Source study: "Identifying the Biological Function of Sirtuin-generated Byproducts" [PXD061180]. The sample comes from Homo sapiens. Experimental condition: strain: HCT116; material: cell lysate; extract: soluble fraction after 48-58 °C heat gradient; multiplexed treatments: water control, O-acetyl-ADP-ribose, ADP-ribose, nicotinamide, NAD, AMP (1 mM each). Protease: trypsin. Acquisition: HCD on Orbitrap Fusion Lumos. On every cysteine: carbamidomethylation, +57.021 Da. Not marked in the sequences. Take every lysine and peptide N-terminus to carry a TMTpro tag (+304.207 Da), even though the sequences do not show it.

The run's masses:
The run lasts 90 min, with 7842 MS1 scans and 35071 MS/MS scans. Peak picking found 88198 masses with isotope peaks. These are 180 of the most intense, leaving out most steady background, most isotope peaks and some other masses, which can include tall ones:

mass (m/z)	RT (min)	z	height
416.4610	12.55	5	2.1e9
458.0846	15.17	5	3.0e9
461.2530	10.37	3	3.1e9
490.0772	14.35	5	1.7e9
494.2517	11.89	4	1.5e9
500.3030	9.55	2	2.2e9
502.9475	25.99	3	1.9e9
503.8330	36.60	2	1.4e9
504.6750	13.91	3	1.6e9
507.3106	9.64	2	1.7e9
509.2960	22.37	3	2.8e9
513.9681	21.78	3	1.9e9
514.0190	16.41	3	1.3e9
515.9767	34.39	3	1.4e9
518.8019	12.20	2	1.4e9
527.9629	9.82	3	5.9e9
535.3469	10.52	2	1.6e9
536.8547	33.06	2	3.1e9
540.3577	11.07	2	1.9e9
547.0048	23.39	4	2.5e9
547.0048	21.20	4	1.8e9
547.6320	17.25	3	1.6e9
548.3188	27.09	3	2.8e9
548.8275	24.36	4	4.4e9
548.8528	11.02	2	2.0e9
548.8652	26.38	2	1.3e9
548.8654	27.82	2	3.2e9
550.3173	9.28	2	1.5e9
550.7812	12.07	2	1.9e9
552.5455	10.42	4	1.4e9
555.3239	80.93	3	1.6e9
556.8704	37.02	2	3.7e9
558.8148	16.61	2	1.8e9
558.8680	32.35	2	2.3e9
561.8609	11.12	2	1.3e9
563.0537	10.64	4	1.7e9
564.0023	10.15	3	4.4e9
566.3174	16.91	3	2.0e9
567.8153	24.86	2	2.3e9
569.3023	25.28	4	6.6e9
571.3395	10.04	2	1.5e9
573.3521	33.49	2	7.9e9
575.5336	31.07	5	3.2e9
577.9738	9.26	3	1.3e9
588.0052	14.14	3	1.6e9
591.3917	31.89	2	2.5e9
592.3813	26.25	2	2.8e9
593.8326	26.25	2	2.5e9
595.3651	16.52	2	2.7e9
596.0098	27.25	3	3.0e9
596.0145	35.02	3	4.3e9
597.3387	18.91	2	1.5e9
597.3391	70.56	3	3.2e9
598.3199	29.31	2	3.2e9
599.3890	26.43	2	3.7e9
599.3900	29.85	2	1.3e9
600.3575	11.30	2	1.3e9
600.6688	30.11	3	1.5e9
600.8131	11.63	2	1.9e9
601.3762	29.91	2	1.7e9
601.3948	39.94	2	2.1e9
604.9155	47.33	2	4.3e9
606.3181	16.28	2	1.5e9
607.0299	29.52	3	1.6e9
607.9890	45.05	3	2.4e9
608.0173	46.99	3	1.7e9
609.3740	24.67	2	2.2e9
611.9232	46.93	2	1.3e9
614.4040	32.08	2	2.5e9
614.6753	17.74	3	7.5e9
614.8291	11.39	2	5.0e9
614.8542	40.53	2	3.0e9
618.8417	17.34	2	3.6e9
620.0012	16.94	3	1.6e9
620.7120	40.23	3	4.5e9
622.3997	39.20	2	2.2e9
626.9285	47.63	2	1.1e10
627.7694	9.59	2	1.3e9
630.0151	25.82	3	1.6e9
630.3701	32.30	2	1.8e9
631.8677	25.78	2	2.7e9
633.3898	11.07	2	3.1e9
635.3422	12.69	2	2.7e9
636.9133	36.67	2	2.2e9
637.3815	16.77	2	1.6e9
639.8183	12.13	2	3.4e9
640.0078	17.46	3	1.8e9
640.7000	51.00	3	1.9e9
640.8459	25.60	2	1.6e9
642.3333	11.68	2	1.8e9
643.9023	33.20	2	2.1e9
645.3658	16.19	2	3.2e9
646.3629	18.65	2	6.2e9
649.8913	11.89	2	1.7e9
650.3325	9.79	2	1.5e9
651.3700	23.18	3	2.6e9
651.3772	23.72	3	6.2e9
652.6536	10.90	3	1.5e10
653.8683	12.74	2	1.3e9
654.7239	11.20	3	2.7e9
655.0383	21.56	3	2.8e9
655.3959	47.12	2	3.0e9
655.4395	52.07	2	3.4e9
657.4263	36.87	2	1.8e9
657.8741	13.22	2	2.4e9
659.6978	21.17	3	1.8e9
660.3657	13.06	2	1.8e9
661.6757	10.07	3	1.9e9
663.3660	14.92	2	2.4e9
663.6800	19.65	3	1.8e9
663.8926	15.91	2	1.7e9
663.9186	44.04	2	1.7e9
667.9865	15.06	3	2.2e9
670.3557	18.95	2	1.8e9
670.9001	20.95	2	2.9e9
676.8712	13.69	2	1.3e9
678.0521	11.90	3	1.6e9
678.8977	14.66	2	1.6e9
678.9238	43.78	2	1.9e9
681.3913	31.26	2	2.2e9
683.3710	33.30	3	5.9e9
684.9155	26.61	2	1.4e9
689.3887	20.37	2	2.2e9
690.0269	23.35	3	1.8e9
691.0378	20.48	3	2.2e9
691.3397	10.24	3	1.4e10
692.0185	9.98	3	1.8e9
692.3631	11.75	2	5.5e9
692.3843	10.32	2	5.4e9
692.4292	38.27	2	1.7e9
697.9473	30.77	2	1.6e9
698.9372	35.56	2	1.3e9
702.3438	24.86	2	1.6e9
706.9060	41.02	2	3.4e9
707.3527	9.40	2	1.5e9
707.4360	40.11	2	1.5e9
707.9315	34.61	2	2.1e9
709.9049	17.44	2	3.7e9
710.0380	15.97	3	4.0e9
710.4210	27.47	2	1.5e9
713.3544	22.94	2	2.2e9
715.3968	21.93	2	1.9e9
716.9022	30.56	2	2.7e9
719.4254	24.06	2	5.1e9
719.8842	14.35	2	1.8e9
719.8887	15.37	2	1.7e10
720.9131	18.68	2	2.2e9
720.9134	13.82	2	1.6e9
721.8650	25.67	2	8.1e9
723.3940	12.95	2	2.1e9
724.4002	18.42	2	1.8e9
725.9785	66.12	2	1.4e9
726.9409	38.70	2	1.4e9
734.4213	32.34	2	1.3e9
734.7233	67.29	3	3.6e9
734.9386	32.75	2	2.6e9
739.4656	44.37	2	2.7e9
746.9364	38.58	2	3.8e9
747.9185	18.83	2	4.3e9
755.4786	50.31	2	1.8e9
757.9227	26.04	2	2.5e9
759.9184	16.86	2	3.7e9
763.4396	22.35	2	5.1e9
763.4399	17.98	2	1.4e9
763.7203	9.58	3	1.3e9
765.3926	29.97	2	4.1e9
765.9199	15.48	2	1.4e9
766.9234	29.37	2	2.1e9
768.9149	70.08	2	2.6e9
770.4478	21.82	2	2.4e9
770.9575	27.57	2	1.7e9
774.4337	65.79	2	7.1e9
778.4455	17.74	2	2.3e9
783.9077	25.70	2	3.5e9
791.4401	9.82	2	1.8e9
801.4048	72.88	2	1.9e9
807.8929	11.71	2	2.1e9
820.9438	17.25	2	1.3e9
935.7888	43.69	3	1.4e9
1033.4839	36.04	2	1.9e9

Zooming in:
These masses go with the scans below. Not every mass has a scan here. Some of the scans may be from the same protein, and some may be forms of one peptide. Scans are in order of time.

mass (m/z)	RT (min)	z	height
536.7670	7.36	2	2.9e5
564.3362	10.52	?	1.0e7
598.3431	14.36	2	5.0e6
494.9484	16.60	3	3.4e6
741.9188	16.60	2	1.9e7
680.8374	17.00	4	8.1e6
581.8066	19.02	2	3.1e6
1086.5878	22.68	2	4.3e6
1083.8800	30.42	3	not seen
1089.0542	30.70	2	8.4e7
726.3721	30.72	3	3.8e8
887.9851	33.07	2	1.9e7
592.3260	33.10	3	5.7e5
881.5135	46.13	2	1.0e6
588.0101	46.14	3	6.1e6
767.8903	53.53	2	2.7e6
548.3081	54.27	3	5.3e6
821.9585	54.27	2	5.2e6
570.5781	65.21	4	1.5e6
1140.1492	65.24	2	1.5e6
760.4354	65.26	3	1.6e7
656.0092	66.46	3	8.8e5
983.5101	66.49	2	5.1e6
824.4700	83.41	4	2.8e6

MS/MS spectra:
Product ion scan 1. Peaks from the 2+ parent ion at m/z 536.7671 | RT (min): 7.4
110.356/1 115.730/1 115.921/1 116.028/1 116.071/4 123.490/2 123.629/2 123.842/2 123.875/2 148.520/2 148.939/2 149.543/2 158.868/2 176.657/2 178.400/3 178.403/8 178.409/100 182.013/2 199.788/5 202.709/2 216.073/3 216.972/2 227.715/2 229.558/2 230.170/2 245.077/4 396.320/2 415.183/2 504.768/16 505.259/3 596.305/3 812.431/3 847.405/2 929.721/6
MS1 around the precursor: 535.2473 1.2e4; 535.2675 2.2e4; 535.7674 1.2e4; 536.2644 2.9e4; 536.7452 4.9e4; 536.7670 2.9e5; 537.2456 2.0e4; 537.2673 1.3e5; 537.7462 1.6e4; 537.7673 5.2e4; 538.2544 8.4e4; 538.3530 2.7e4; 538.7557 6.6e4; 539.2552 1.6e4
Identified fragments: none
Likeliest peptide: unidentified

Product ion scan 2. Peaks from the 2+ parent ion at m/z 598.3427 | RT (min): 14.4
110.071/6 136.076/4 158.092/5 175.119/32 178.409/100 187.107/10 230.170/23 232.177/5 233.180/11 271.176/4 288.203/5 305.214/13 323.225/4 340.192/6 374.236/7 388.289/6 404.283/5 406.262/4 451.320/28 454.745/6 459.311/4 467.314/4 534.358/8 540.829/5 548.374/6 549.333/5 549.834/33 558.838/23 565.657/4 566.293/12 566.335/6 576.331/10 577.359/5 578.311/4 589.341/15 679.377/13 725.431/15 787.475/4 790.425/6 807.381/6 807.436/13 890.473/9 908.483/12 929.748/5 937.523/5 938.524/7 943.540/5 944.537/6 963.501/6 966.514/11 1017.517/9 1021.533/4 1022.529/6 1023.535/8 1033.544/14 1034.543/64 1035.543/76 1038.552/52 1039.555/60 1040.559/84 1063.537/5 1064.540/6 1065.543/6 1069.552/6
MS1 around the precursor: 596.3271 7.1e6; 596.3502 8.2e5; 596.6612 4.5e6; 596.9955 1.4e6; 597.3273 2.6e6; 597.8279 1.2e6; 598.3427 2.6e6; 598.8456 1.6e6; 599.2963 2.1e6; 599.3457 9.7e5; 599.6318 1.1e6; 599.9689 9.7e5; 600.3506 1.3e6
Identified fragments:
158.092 y_1-NH3
175.119 y_1
271.176 y_2-NH3
288.203 y_2
305.214 cleaved tag
566.293 b_2
589.341 precursor-H2O^2
679.377 b_3
807.436 b_4
890.473 b_5-H2O
908.483 b_5
Likeliest peptide: M(+15.99)NLQTLR
Reliability: high, 90%
Source protein: HLA class I histocompatibility antigen, alpha chain G (HLA-G, P17693)

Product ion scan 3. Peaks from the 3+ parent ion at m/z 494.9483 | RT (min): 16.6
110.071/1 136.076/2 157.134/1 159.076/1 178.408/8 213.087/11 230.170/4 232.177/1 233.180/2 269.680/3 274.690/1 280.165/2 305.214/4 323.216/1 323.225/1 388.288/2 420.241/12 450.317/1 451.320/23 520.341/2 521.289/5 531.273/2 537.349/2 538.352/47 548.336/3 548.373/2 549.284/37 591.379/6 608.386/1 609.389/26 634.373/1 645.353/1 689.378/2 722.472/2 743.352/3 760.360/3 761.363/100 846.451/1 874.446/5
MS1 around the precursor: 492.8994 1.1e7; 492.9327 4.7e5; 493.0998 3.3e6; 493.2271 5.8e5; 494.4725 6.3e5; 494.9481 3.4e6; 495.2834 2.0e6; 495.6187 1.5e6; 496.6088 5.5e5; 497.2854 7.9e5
Identified fragments:
159.076 internal AS
213.087 internal PD
269.680 y_2^2
305.214 cleaved tag
420.241 b_1
451.320 y_1
520.341 y_2-H2O
521.289 a_2
531.273 b_2-H2O
538.352 y_2
549.284 b_2
591.379 y_3-H2O
609.389 y_3
722.472 y_4
743.352 b_4-H2O
761.363 b_4
846.451 a_5
874.446 b_5
Likeliest peptide: DEPDIASK
Reliability: very high, 99%
Source protein: Protein ITPRID2 (ITPRID2, P28290)

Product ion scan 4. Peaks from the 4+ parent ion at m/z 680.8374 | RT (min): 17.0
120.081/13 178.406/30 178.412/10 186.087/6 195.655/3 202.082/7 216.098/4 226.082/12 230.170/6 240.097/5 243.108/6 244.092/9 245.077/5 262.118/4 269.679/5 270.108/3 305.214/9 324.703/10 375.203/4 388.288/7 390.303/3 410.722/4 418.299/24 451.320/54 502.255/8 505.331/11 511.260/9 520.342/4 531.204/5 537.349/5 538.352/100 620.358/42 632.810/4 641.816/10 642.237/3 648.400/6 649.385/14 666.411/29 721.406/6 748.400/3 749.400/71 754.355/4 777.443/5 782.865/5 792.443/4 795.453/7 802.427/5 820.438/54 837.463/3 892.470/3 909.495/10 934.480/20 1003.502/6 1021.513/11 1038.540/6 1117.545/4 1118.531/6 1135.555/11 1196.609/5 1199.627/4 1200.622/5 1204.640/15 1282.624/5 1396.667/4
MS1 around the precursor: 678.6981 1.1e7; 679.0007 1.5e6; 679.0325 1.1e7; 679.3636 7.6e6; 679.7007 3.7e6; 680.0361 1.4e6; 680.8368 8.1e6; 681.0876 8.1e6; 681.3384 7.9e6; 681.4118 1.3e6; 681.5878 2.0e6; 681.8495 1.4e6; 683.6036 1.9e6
Identified fragments:
120.081 Imm-F
186.087 internal AN
202.082 internal NS
216.098 internal QS
226.082 internal EN-H2O
243.108 internal NQ
244.092 internal EN
245.077 internal DE
262.118 internal NF
269.679 y_2^2
305.214 cleaved tag
324.703 y_3-H2O^2
390.303 a_1
418.299 b_1
451.320 y_1
505.331 b_2
511.260 y_6-NH3^2
520.342 y_2-H2O
538.352 y_2
620.358 b_3
648.400 y_3-H2O
649.385 y_3-NH3
666.411 y_3
721.406 a_4
749.400 b_4
777.443 y_4-H2O
792.443 a_5
795.453 y_4
802.427 b_5-H2O
820.438 b_5
892.470 y_5-NH3
909.495 y_5
934.480 b_6
1003.502 b_7-H2O
1021.513 b_7
1038.540 y_6
1117.545 b_8-H2O
1118.531 b_8-NH3
1135.555 b_8
1196.609 y_8
1282.624 b_9
1396.667 b_10
Likeliest peptide: ISDEANSNFNQGTENEQSK
Reliability: very high, 99%
Source protein: Protein ITPRID2 (ITPRID2, P28290)

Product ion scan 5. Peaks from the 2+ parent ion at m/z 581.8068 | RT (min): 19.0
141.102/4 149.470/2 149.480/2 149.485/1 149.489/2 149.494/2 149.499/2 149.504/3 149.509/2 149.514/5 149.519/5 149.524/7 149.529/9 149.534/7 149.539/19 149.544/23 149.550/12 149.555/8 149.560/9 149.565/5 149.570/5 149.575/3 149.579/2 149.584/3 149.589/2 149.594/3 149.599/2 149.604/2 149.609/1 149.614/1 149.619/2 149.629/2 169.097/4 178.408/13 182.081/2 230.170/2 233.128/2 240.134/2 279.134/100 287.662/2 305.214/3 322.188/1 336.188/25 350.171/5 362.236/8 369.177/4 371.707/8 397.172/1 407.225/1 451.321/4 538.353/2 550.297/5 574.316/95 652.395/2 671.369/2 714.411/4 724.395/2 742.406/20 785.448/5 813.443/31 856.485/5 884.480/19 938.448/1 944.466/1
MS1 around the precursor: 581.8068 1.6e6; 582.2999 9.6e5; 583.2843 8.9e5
Identified fragments:
141.102 internal PA-CO
169.097 internal PA
182.081 y_1
240.134 internal PAA
279.134 y_2
305.214 cleaved tag
350.171 y_3
362.236 b_1
574.316 b_3
671.369 b_4
714.411 a_5
724.395 b_5-H2O
742.406 b_5
785.448 a_6
813.443 b_6
856.485 a_7
884.480 b_7
Likeliest peptide: GPDPAAAPY
Reliability: very high, 99%
Source protein: Protein ITPRID2 (ITPRID2, P28290)

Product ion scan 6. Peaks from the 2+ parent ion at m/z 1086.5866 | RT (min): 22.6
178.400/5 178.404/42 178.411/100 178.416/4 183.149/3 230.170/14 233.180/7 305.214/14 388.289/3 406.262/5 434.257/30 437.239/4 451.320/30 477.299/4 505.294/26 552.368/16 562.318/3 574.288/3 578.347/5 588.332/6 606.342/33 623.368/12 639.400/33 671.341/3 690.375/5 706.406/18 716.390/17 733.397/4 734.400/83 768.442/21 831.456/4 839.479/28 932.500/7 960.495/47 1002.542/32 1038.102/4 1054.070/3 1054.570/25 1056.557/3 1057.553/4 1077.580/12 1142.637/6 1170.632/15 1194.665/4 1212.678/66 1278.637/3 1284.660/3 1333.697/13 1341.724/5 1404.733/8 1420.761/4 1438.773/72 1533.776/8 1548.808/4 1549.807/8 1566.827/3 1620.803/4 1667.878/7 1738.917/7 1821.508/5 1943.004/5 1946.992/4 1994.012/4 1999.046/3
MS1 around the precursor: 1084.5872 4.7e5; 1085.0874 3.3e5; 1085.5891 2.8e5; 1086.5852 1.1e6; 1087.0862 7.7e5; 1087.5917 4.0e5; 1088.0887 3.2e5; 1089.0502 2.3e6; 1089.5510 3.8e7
Identified fragments:
305.214 cleaved tag
406.262 a_1
434.257 b_1
437.239 internal PEPI
451.320 y_1
477.299 a_2
505.294 b_2
552.368 y_2
574.288 internal PIYAE
578.347 a_3
588.332 b_3-H2O
606.342 b_3
639.400 y_3
671.341 internal PEPIYA
706.406 a_4
716.390 b_4-H2O
734.400 b_4
768.442 y_4
831.456 b_5
839.479 y_5
932.500 a_6
960.495 b_6
1002.542 y_6
1057.553 b_7
1077.580 precursor-H2O^2
1142.637 a_8
1170.632 b_8
1194.665 y_8-H2O
1212.678 y_8
1333.697 b_9
1341.724 y_9
1404.733 b_10
1420.761 y_10-H2O
1438.773 y_10
1533.776 b_11
1549.807 y_11-NH3
1566.827 y_11
1620.803 b_12
1667.878 y_12
1738.917 y_13
Likeliest peptide: EATQPEPIYAESTK
Reliability: very high, 99%
Source protein: Inactive tyrosine-protein kinase PRAG1 (PRAG1, Q86YV5)

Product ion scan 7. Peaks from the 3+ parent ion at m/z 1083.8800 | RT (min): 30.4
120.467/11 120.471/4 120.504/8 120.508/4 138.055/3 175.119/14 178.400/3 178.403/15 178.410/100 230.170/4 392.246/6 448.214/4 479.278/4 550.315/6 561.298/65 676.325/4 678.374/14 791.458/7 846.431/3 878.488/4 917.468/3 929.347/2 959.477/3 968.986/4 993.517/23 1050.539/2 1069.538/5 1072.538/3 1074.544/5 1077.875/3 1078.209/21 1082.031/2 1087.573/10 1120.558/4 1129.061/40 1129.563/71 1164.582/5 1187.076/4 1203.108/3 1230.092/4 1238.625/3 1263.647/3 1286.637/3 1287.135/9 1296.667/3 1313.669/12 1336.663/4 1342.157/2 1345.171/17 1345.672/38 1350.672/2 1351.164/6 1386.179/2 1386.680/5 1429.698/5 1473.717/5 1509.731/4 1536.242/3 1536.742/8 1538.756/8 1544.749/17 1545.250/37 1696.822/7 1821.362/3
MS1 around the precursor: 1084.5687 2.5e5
Identified fragments:
175.119 y_1
392.246 b_1
448.214 y_4
479.278 b_2
550.315 b_3
561.298 y_5
676.325 y_6
678.374 b_4
791.458 b_5
846.431 y_8
878.488 b_6
917.468 y_9
968.986 b_18^2
993.517 b_7
1050.539 b_8
1077.875 precursor-H2O^3
1078.209 precursor-NH3^3
1082.031 b_20^2
1087.573 y_11
1120.558 y_24-NH3^2
1129.061 y_24^2
1129.563 y_24^2 isotope
1164.582 b_9
1230.092 y_26^2
1263.647 b_10
1286.637 y_27^2
1313.669 y_13
1336.663 b_26-NH3^2
1342.157 y_28-NH3^2
1345.171 b_26^2
1345.672 b_26^2 isotope
1350.672 y_28^2
1351.164 y_28^2 isotope
1386.179 y_29^2
1386.680 y_29^2 isotope
1429.698 y_30^2
Likeliest peptide: SSAQLSDGNVGSGATGSRPEGLAAVDIGSER
Reliability: very high, 99%
Source protein: Zinc finger protein 185 (ZNF185, O15231)

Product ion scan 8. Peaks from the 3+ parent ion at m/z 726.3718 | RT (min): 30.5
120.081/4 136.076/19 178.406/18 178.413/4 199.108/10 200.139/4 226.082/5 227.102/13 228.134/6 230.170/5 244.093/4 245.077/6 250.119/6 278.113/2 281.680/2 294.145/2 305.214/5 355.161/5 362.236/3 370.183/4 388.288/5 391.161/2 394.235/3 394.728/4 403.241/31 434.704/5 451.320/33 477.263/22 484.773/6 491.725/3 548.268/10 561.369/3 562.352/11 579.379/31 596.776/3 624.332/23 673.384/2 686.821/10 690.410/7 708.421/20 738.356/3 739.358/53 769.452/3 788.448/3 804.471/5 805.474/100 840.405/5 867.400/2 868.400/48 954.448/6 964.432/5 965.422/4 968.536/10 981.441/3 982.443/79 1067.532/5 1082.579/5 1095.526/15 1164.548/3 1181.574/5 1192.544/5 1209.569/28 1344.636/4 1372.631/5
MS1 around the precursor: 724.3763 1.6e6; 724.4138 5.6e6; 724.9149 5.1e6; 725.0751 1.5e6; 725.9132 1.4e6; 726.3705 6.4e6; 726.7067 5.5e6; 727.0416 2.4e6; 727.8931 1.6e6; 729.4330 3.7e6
Identified fragments:
120.081 Imm-F
136.076 Imm-Y
199.108 internal PE-CO
200.139 internal NL-CO
226.082 internal EN-H2O
227.102 internal PE
228.134 internal NL
244.093 internal EN
245.077 internal DE
250.119 internal NY-CO
278.113 internal NY
281.680 y_2-NH3^2
305.214 cleaved tag
355.161 internal PEQ
362.236 b_1
394.235 y_4-H2O^2
394.728 y_4-NH3^2
403.241 y_4^2
451.320 y_1
477.263 b_2
484.773 y_5^2
561.369 y_2-H2O
562.352 y_2-NH3
579.379 y_2
624.332 b_3
690.410 y_3-H2O
708.421 y_3
739.358 b_4
788.448 y_4-NH3
805.474 y_4
840.405 a_5
868.400 b_5
954.448 a_6
964.432 b_6-H2O
965.422 b_6-NH3
968.536 y_5
982.443 b_6
1067.532 a_7
1082.579 y_6
1095.526 b_7
1181.574 a_8
1192.544 b_8-NH3
1209.569 b_8
1344.636 a_9
1372.631 b_9
Likeliest peptide: GDFDENLNYPEQK
Reliability: very high, 99%
Source protein: Vacuolar protein sorting-associated protein 29 (VPS29, Q9UBQ0)

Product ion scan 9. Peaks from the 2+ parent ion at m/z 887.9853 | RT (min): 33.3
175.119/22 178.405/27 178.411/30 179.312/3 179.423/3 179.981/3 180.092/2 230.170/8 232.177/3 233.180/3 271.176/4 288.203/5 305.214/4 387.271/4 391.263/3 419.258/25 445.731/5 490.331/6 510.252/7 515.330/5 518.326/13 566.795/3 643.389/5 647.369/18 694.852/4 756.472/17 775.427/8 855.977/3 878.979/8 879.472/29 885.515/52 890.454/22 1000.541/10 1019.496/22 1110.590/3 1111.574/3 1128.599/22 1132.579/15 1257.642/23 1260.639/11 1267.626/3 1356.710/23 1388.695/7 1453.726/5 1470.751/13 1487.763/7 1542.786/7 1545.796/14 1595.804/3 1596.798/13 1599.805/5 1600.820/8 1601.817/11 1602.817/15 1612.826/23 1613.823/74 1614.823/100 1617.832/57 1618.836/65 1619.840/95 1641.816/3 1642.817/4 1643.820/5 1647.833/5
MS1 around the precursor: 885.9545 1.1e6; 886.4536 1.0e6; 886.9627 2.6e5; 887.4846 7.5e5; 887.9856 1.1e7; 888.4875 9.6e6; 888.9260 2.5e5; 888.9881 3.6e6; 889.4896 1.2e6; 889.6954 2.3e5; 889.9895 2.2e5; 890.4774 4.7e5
Identified fragments:
175.119 y_1
271.176 y_2-NH3
288.203 y_2
305.214 cleaved tag
387.271 y_3
391.263 a_1
419.258 b_1
490.331 a_2
515.330 y_4
518.326 b_2
643.389 y_5
647.369 b_3
756.472 y_6
775.427 b_4
878.979 precursor-H2O^2
879.472 precursor-NH3^2
885.515 y_7
890.454 b_5
1000.541 y_8
1019.496 b_6
1110.590 y_9-H2O
1111.574 y_9-NH3
1128.599 y_9
1132.579 b_7
1257.642 y_10
1260.639 b_8
1356.710 y_11
1388.695 b_9
1470.751 b_10-NH3
1487.763 b_10
Likeliest peptide: NVEQDELQQVIR
Reliability: very high, 99%
Source protein: Protein ITPRID2 (ITPRID2, P28290)

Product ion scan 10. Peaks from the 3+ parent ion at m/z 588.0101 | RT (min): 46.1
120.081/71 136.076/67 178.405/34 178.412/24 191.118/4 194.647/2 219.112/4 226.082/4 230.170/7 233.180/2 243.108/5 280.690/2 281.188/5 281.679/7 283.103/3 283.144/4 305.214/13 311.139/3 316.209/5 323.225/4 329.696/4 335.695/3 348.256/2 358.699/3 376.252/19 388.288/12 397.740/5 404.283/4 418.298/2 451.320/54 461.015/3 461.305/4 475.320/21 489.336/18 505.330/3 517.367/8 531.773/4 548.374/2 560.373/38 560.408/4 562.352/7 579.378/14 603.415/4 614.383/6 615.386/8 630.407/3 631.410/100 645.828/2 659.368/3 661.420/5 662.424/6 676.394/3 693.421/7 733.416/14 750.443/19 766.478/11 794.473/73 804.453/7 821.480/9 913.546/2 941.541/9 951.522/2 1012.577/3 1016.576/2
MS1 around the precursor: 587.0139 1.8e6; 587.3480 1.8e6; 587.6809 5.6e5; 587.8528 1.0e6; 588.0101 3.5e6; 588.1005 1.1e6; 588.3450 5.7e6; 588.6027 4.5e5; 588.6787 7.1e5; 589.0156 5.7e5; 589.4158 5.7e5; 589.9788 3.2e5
Identified fragments:
120.081 Imm-F
136.076 Imm-Y
191.118 internal FA-CO
219.112 internal FA
243.108 internal NQ
281.679 y_2-NH3^2
283.144 internal YF-CO
305.214 cleaved tag
311.139 internal YF
348.256 a_1
376.252 b_1
451.320 y_1
489.336 b_2
560.373 b_3
562.352 y_2-NH3
579.378 y_2
603.415 a_4
631.410 b_4
676.394 y_3-NH3
693.421 y_3
733.416 y_4-NH3
750.443 y_4
766.478 a_5
794.473 b_5
804.453 y_5-NH3
821.480 y_5
913.546 a_6
941.541 b_6
951.522 y_6-NH3
1012.577 b_7
Likeliest peptide: AIAAYFAGNQK
Reliability: very high, 99%
Source protein: Arfaptin-1 (ARFIP1, P53367)

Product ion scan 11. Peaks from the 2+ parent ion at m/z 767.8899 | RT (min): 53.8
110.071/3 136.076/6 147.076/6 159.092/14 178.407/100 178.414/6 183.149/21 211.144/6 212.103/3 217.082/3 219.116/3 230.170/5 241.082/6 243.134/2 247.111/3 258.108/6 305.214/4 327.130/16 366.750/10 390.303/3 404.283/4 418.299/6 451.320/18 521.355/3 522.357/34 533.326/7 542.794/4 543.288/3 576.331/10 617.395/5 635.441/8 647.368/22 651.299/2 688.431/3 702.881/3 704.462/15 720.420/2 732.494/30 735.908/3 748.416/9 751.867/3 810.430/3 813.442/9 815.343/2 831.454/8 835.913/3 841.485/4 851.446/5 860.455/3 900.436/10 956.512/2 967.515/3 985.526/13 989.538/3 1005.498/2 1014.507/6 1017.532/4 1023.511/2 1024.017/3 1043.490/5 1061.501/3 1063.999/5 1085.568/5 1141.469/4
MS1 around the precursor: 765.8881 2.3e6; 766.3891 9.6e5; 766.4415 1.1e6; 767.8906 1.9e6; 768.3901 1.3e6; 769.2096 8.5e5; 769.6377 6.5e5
Identified fragments:
147.076 y_1
159.092 Imm-W
258.108 y_2-H2O
305.214 cleaved tag
576.331 b_3
647.368 b_4
813.442 b_6-H2O
831.454 b_6
989.538 a_7
1017.532 b_7
Likeliest peptide: GVDAPSWLEEQ
Reliability: very high, 98%
Source protein: Arfaptin-1 (ARFIP1, P53367)

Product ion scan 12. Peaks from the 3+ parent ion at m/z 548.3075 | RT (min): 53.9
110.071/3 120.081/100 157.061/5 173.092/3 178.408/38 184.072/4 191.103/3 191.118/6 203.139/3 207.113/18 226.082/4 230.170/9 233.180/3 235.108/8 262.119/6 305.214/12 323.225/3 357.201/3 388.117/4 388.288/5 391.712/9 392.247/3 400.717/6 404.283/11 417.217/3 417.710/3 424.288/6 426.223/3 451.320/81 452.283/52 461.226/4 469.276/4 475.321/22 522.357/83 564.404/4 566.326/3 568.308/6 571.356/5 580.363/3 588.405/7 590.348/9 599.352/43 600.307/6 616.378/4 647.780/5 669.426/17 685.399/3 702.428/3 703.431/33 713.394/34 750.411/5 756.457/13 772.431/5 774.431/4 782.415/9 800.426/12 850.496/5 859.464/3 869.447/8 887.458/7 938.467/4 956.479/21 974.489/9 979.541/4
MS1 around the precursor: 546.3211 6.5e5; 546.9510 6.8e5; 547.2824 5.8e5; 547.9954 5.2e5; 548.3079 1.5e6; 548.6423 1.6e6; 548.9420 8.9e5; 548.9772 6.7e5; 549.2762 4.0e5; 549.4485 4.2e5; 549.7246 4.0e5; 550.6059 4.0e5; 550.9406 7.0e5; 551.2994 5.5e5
Identified fragments:
120.081 Imm-F
207.113 internal SF-CO
235.108 internal SF
262.119 internal FN
305.214 cleaved tag
424.288 a_1
451.320 y_1
452.283 b_1
522.357 y_2
571.356 a_2
599.352 b_2
669.426 y_3
685.399 a_3
713.394 b_3
756.457 y_4
772.431 a_4
782.415 b_4-H2O
800.426 b_4
859.464 a_5
869.447 b_5-H2O
887.458 b_5
956.479 b_6-H2O
974.489 b_6
Likeliest peptide: FFNSSSFAK
Reliability: very high, 99%
Source protein: Protein ITPRID2 (ITPRID2, P28290)

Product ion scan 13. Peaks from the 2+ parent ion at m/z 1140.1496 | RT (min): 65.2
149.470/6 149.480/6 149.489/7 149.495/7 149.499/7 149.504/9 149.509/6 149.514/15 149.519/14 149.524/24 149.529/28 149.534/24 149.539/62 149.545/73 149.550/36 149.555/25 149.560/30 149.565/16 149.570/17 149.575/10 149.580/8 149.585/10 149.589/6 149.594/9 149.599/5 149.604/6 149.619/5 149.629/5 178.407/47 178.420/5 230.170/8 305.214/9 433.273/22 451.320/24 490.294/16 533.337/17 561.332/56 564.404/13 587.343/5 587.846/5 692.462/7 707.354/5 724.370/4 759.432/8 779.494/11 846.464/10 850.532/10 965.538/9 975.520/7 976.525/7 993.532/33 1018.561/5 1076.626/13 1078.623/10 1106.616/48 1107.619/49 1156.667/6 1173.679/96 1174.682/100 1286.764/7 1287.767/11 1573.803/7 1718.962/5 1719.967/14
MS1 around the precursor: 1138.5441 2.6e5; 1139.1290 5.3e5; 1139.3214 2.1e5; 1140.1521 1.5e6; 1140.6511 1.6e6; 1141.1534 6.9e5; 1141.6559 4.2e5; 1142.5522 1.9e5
Identified fragments:
305.214 cleaved tag
433.273 b_1
451.320 y_1
490.294 b_2
533.337 a_3
561.332 b_3
564.404 y_2
587.343 y_8^2
587.846 y_8^2 isotope
692.462 y_3
759.432 b_5
779.494 y_4
846.464 b_6
850.532 y_5
965.538 a_7
975.520 b_7-H2O
976.525 b_7-H2O isotope
993.532 b_7
1076.626 y_7
1078.623 a_8
1106.616 b_8
1107.619 b_8 isotope
1173.679 y_8
1174.682 y_8 isotope
1286.764 y_9
1287.767 y_9 isotope
1718.962 y_13
Likeliest peptide: QGAPTSFLPPEASQLK
Reliability: very high, 99%
Source protein: Heterogeneous nuclear ribonucleoprotein U-like protein 1 (HNRNPUL1, Q9BUJ2)

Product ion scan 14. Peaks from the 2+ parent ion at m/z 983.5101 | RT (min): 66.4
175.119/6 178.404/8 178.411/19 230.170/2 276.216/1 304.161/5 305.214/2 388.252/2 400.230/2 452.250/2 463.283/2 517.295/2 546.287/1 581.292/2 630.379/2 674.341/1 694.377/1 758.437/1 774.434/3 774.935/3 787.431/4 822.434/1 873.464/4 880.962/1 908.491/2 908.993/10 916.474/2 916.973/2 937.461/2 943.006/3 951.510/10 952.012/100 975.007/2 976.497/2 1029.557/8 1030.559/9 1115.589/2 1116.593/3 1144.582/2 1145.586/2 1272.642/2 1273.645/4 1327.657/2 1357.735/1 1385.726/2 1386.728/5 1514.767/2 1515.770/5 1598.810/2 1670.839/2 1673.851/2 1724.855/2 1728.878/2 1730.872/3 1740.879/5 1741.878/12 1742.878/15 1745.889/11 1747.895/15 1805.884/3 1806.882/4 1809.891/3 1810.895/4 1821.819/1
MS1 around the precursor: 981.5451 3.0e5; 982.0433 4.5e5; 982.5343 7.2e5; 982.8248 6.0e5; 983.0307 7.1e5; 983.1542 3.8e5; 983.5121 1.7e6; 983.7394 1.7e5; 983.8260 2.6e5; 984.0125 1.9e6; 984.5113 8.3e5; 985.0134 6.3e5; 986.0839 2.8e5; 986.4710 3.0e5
Identified fragments:
175.119 y_1
304.161 y_2
305.214 cleaved tag
452.250 b_1
517.295 b_2-CH4SO
546.287 y_4
581.292 b_2
630.379 b_3-CH4SO
674.341 y_5
694.377 b_3
758.437 b_4-CH4SO
787.431 y_6
822.434 b_4
873.464 b_5-CH4SO
916.474 y_7
937.461 b_5
951.510 precursor-CH4SO^2
1029.557 y_8
1030.559 y_8 isotope
1115.589 b_7-CH4SO
1116.593 b_7-CH4SO isotope
1144.582 y_9
1145.586 y_9 isotope
1272.642 y_10
1385.726 y_11
1514.767 y_12
Likeliest peptide: M(+15.99)ELQDLELQLEER
Reliability: high, 90%
Source protein: Protein ITPRID2 (ITPRID2, P28290)

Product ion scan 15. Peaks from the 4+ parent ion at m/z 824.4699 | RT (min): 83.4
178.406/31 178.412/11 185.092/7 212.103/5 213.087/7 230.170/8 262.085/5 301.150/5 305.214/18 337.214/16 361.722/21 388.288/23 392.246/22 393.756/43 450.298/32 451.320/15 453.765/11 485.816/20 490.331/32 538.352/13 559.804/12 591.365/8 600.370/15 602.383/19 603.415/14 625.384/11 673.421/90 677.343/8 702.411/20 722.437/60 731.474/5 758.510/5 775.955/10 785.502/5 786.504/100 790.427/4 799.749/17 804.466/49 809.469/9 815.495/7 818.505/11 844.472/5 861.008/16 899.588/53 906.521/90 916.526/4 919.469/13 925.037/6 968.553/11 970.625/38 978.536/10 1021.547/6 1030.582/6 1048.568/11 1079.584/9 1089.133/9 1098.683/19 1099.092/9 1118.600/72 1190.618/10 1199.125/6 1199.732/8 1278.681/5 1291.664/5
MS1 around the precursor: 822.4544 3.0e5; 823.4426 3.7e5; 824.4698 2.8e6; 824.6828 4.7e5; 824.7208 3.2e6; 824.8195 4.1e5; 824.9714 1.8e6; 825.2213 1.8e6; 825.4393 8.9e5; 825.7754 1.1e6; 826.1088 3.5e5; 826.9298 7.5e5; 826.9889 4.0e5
Identified fragments:
185.092 internal PS
213.087 internal PD
262.085 internal TC
301.150 internal AQT
305.214 cleaved tag
361.722 y_4^2
392.246 b_1
451.320 y_1
453.765 y_6^2
490.331 internal GK
538.352 y_2
559.804 y_8^2
602.383 b_3
603.415 internal IGK
625.384 y_3
673.421 b_4
702.411 internal GKPD
722.437 y_4
731.474 internal QIGK
758.510 a_5
775.955 y_9^2
786.504 b_5
804.466 y_10^2
809.469 y_5
861.008 y_11^2
899.588 b_6
906.521 y_6
916.526 y_12-NH3^2
925.037 y_12^2
968.553 y_13^2
970.625 b_7
1021.547 y_7
1048.568 y_14^2
1089.133 b_15^2
1098.683 b_8
1099.092 y_15^2
1118.600 y_8
1199.732 b_9
Likeliest peptide: SPLALLAQTCSQIGKPDPSPSSK
Reliability: very high, 99%
Source protein: Zinc finger protein 503 (ZNF503, Q96F45)

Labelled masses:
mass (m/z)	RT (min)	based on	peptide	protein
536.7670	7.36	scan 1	not assigned	-
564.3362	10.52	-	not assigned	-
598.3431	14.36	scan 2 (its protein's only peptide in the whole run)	M(+15.99)NLQTLR	HLA-G (rests on one peptide)
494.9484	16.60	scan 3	DEPDIASK	ITPRID2
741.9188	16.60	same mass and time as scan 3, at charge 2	DEPDIASK	ITPRID2
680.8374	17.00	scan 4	ISDEANSNFNQGTENEQSK	ITPRID2
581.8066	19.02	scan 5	GPDPAAAPY	ITPRID2
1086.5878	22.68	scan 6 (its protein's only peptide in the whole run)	EATQPEPIYAESTK	PRAG1 (rests on one peptide)
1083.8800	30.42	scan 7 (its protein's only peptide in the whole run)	SSAQLSDGNVGSGATGSRPEGLAAVDIGSER	ZNF185 (rests on one peptide)
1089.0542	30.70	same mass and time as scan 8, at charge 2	GDFDENLNYPEQK	VPS29
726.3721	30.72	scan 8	GDFDENLNYPEQK	VPS29
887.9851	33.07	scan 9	NVEQDELQQVIR	ITPRID2
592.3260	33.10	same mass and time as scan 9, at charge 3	NVEQDELQQVIR	ITPRID2
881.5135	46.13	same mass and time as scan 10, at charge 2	AIAAYFAGNQK	ARFIP1
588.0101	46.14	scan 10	AIAAYFAGNQK	ARFIP1
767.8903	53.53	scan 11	GVDAPSWLEEQ	ARFIP1
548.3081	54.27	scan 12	FFNSSSFAK	ITPRID2
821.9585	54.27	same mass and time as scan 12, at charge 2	FFNSSSFAK	ITPRID2
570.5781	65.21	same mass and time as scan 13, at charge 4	QGAPTSFLPPEASQLK	HNRNPUL1
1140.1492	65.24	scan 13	QGAPTSFLPPEASQLK	HNRNPUL1
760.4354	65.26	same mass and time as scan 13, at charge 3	QGAPTSFLPPEASQLK	HNRNPUL1
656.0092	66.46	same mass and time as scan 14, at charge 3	M(+15.99)ELQDLELQLEER	ITPRID2
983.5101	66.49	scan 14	M(+15.99)ELQDLELQLEER	ITPRID2
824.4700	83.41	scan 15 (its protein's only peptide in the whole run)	SPLALLAQTCSQIGKPDPSPSSK	ZNF503 (rests on one peptide)

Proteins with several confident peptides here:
- Scans 3, 4, 5, 9, 12 and 14: 6 peptides of Protein ITPRID2 (ITPRID2, P28290). These scans cover residues 192-199, 204-212, 379-397, 935-943, 1013-1025 and 1213-1224 of its 1259 residues.
- Scans 10 and 11: 2 peptides of Arfaptin-1 (ARFIP1, P53367). These scans cover residues 336-346 and 363-373 of its 373 residues.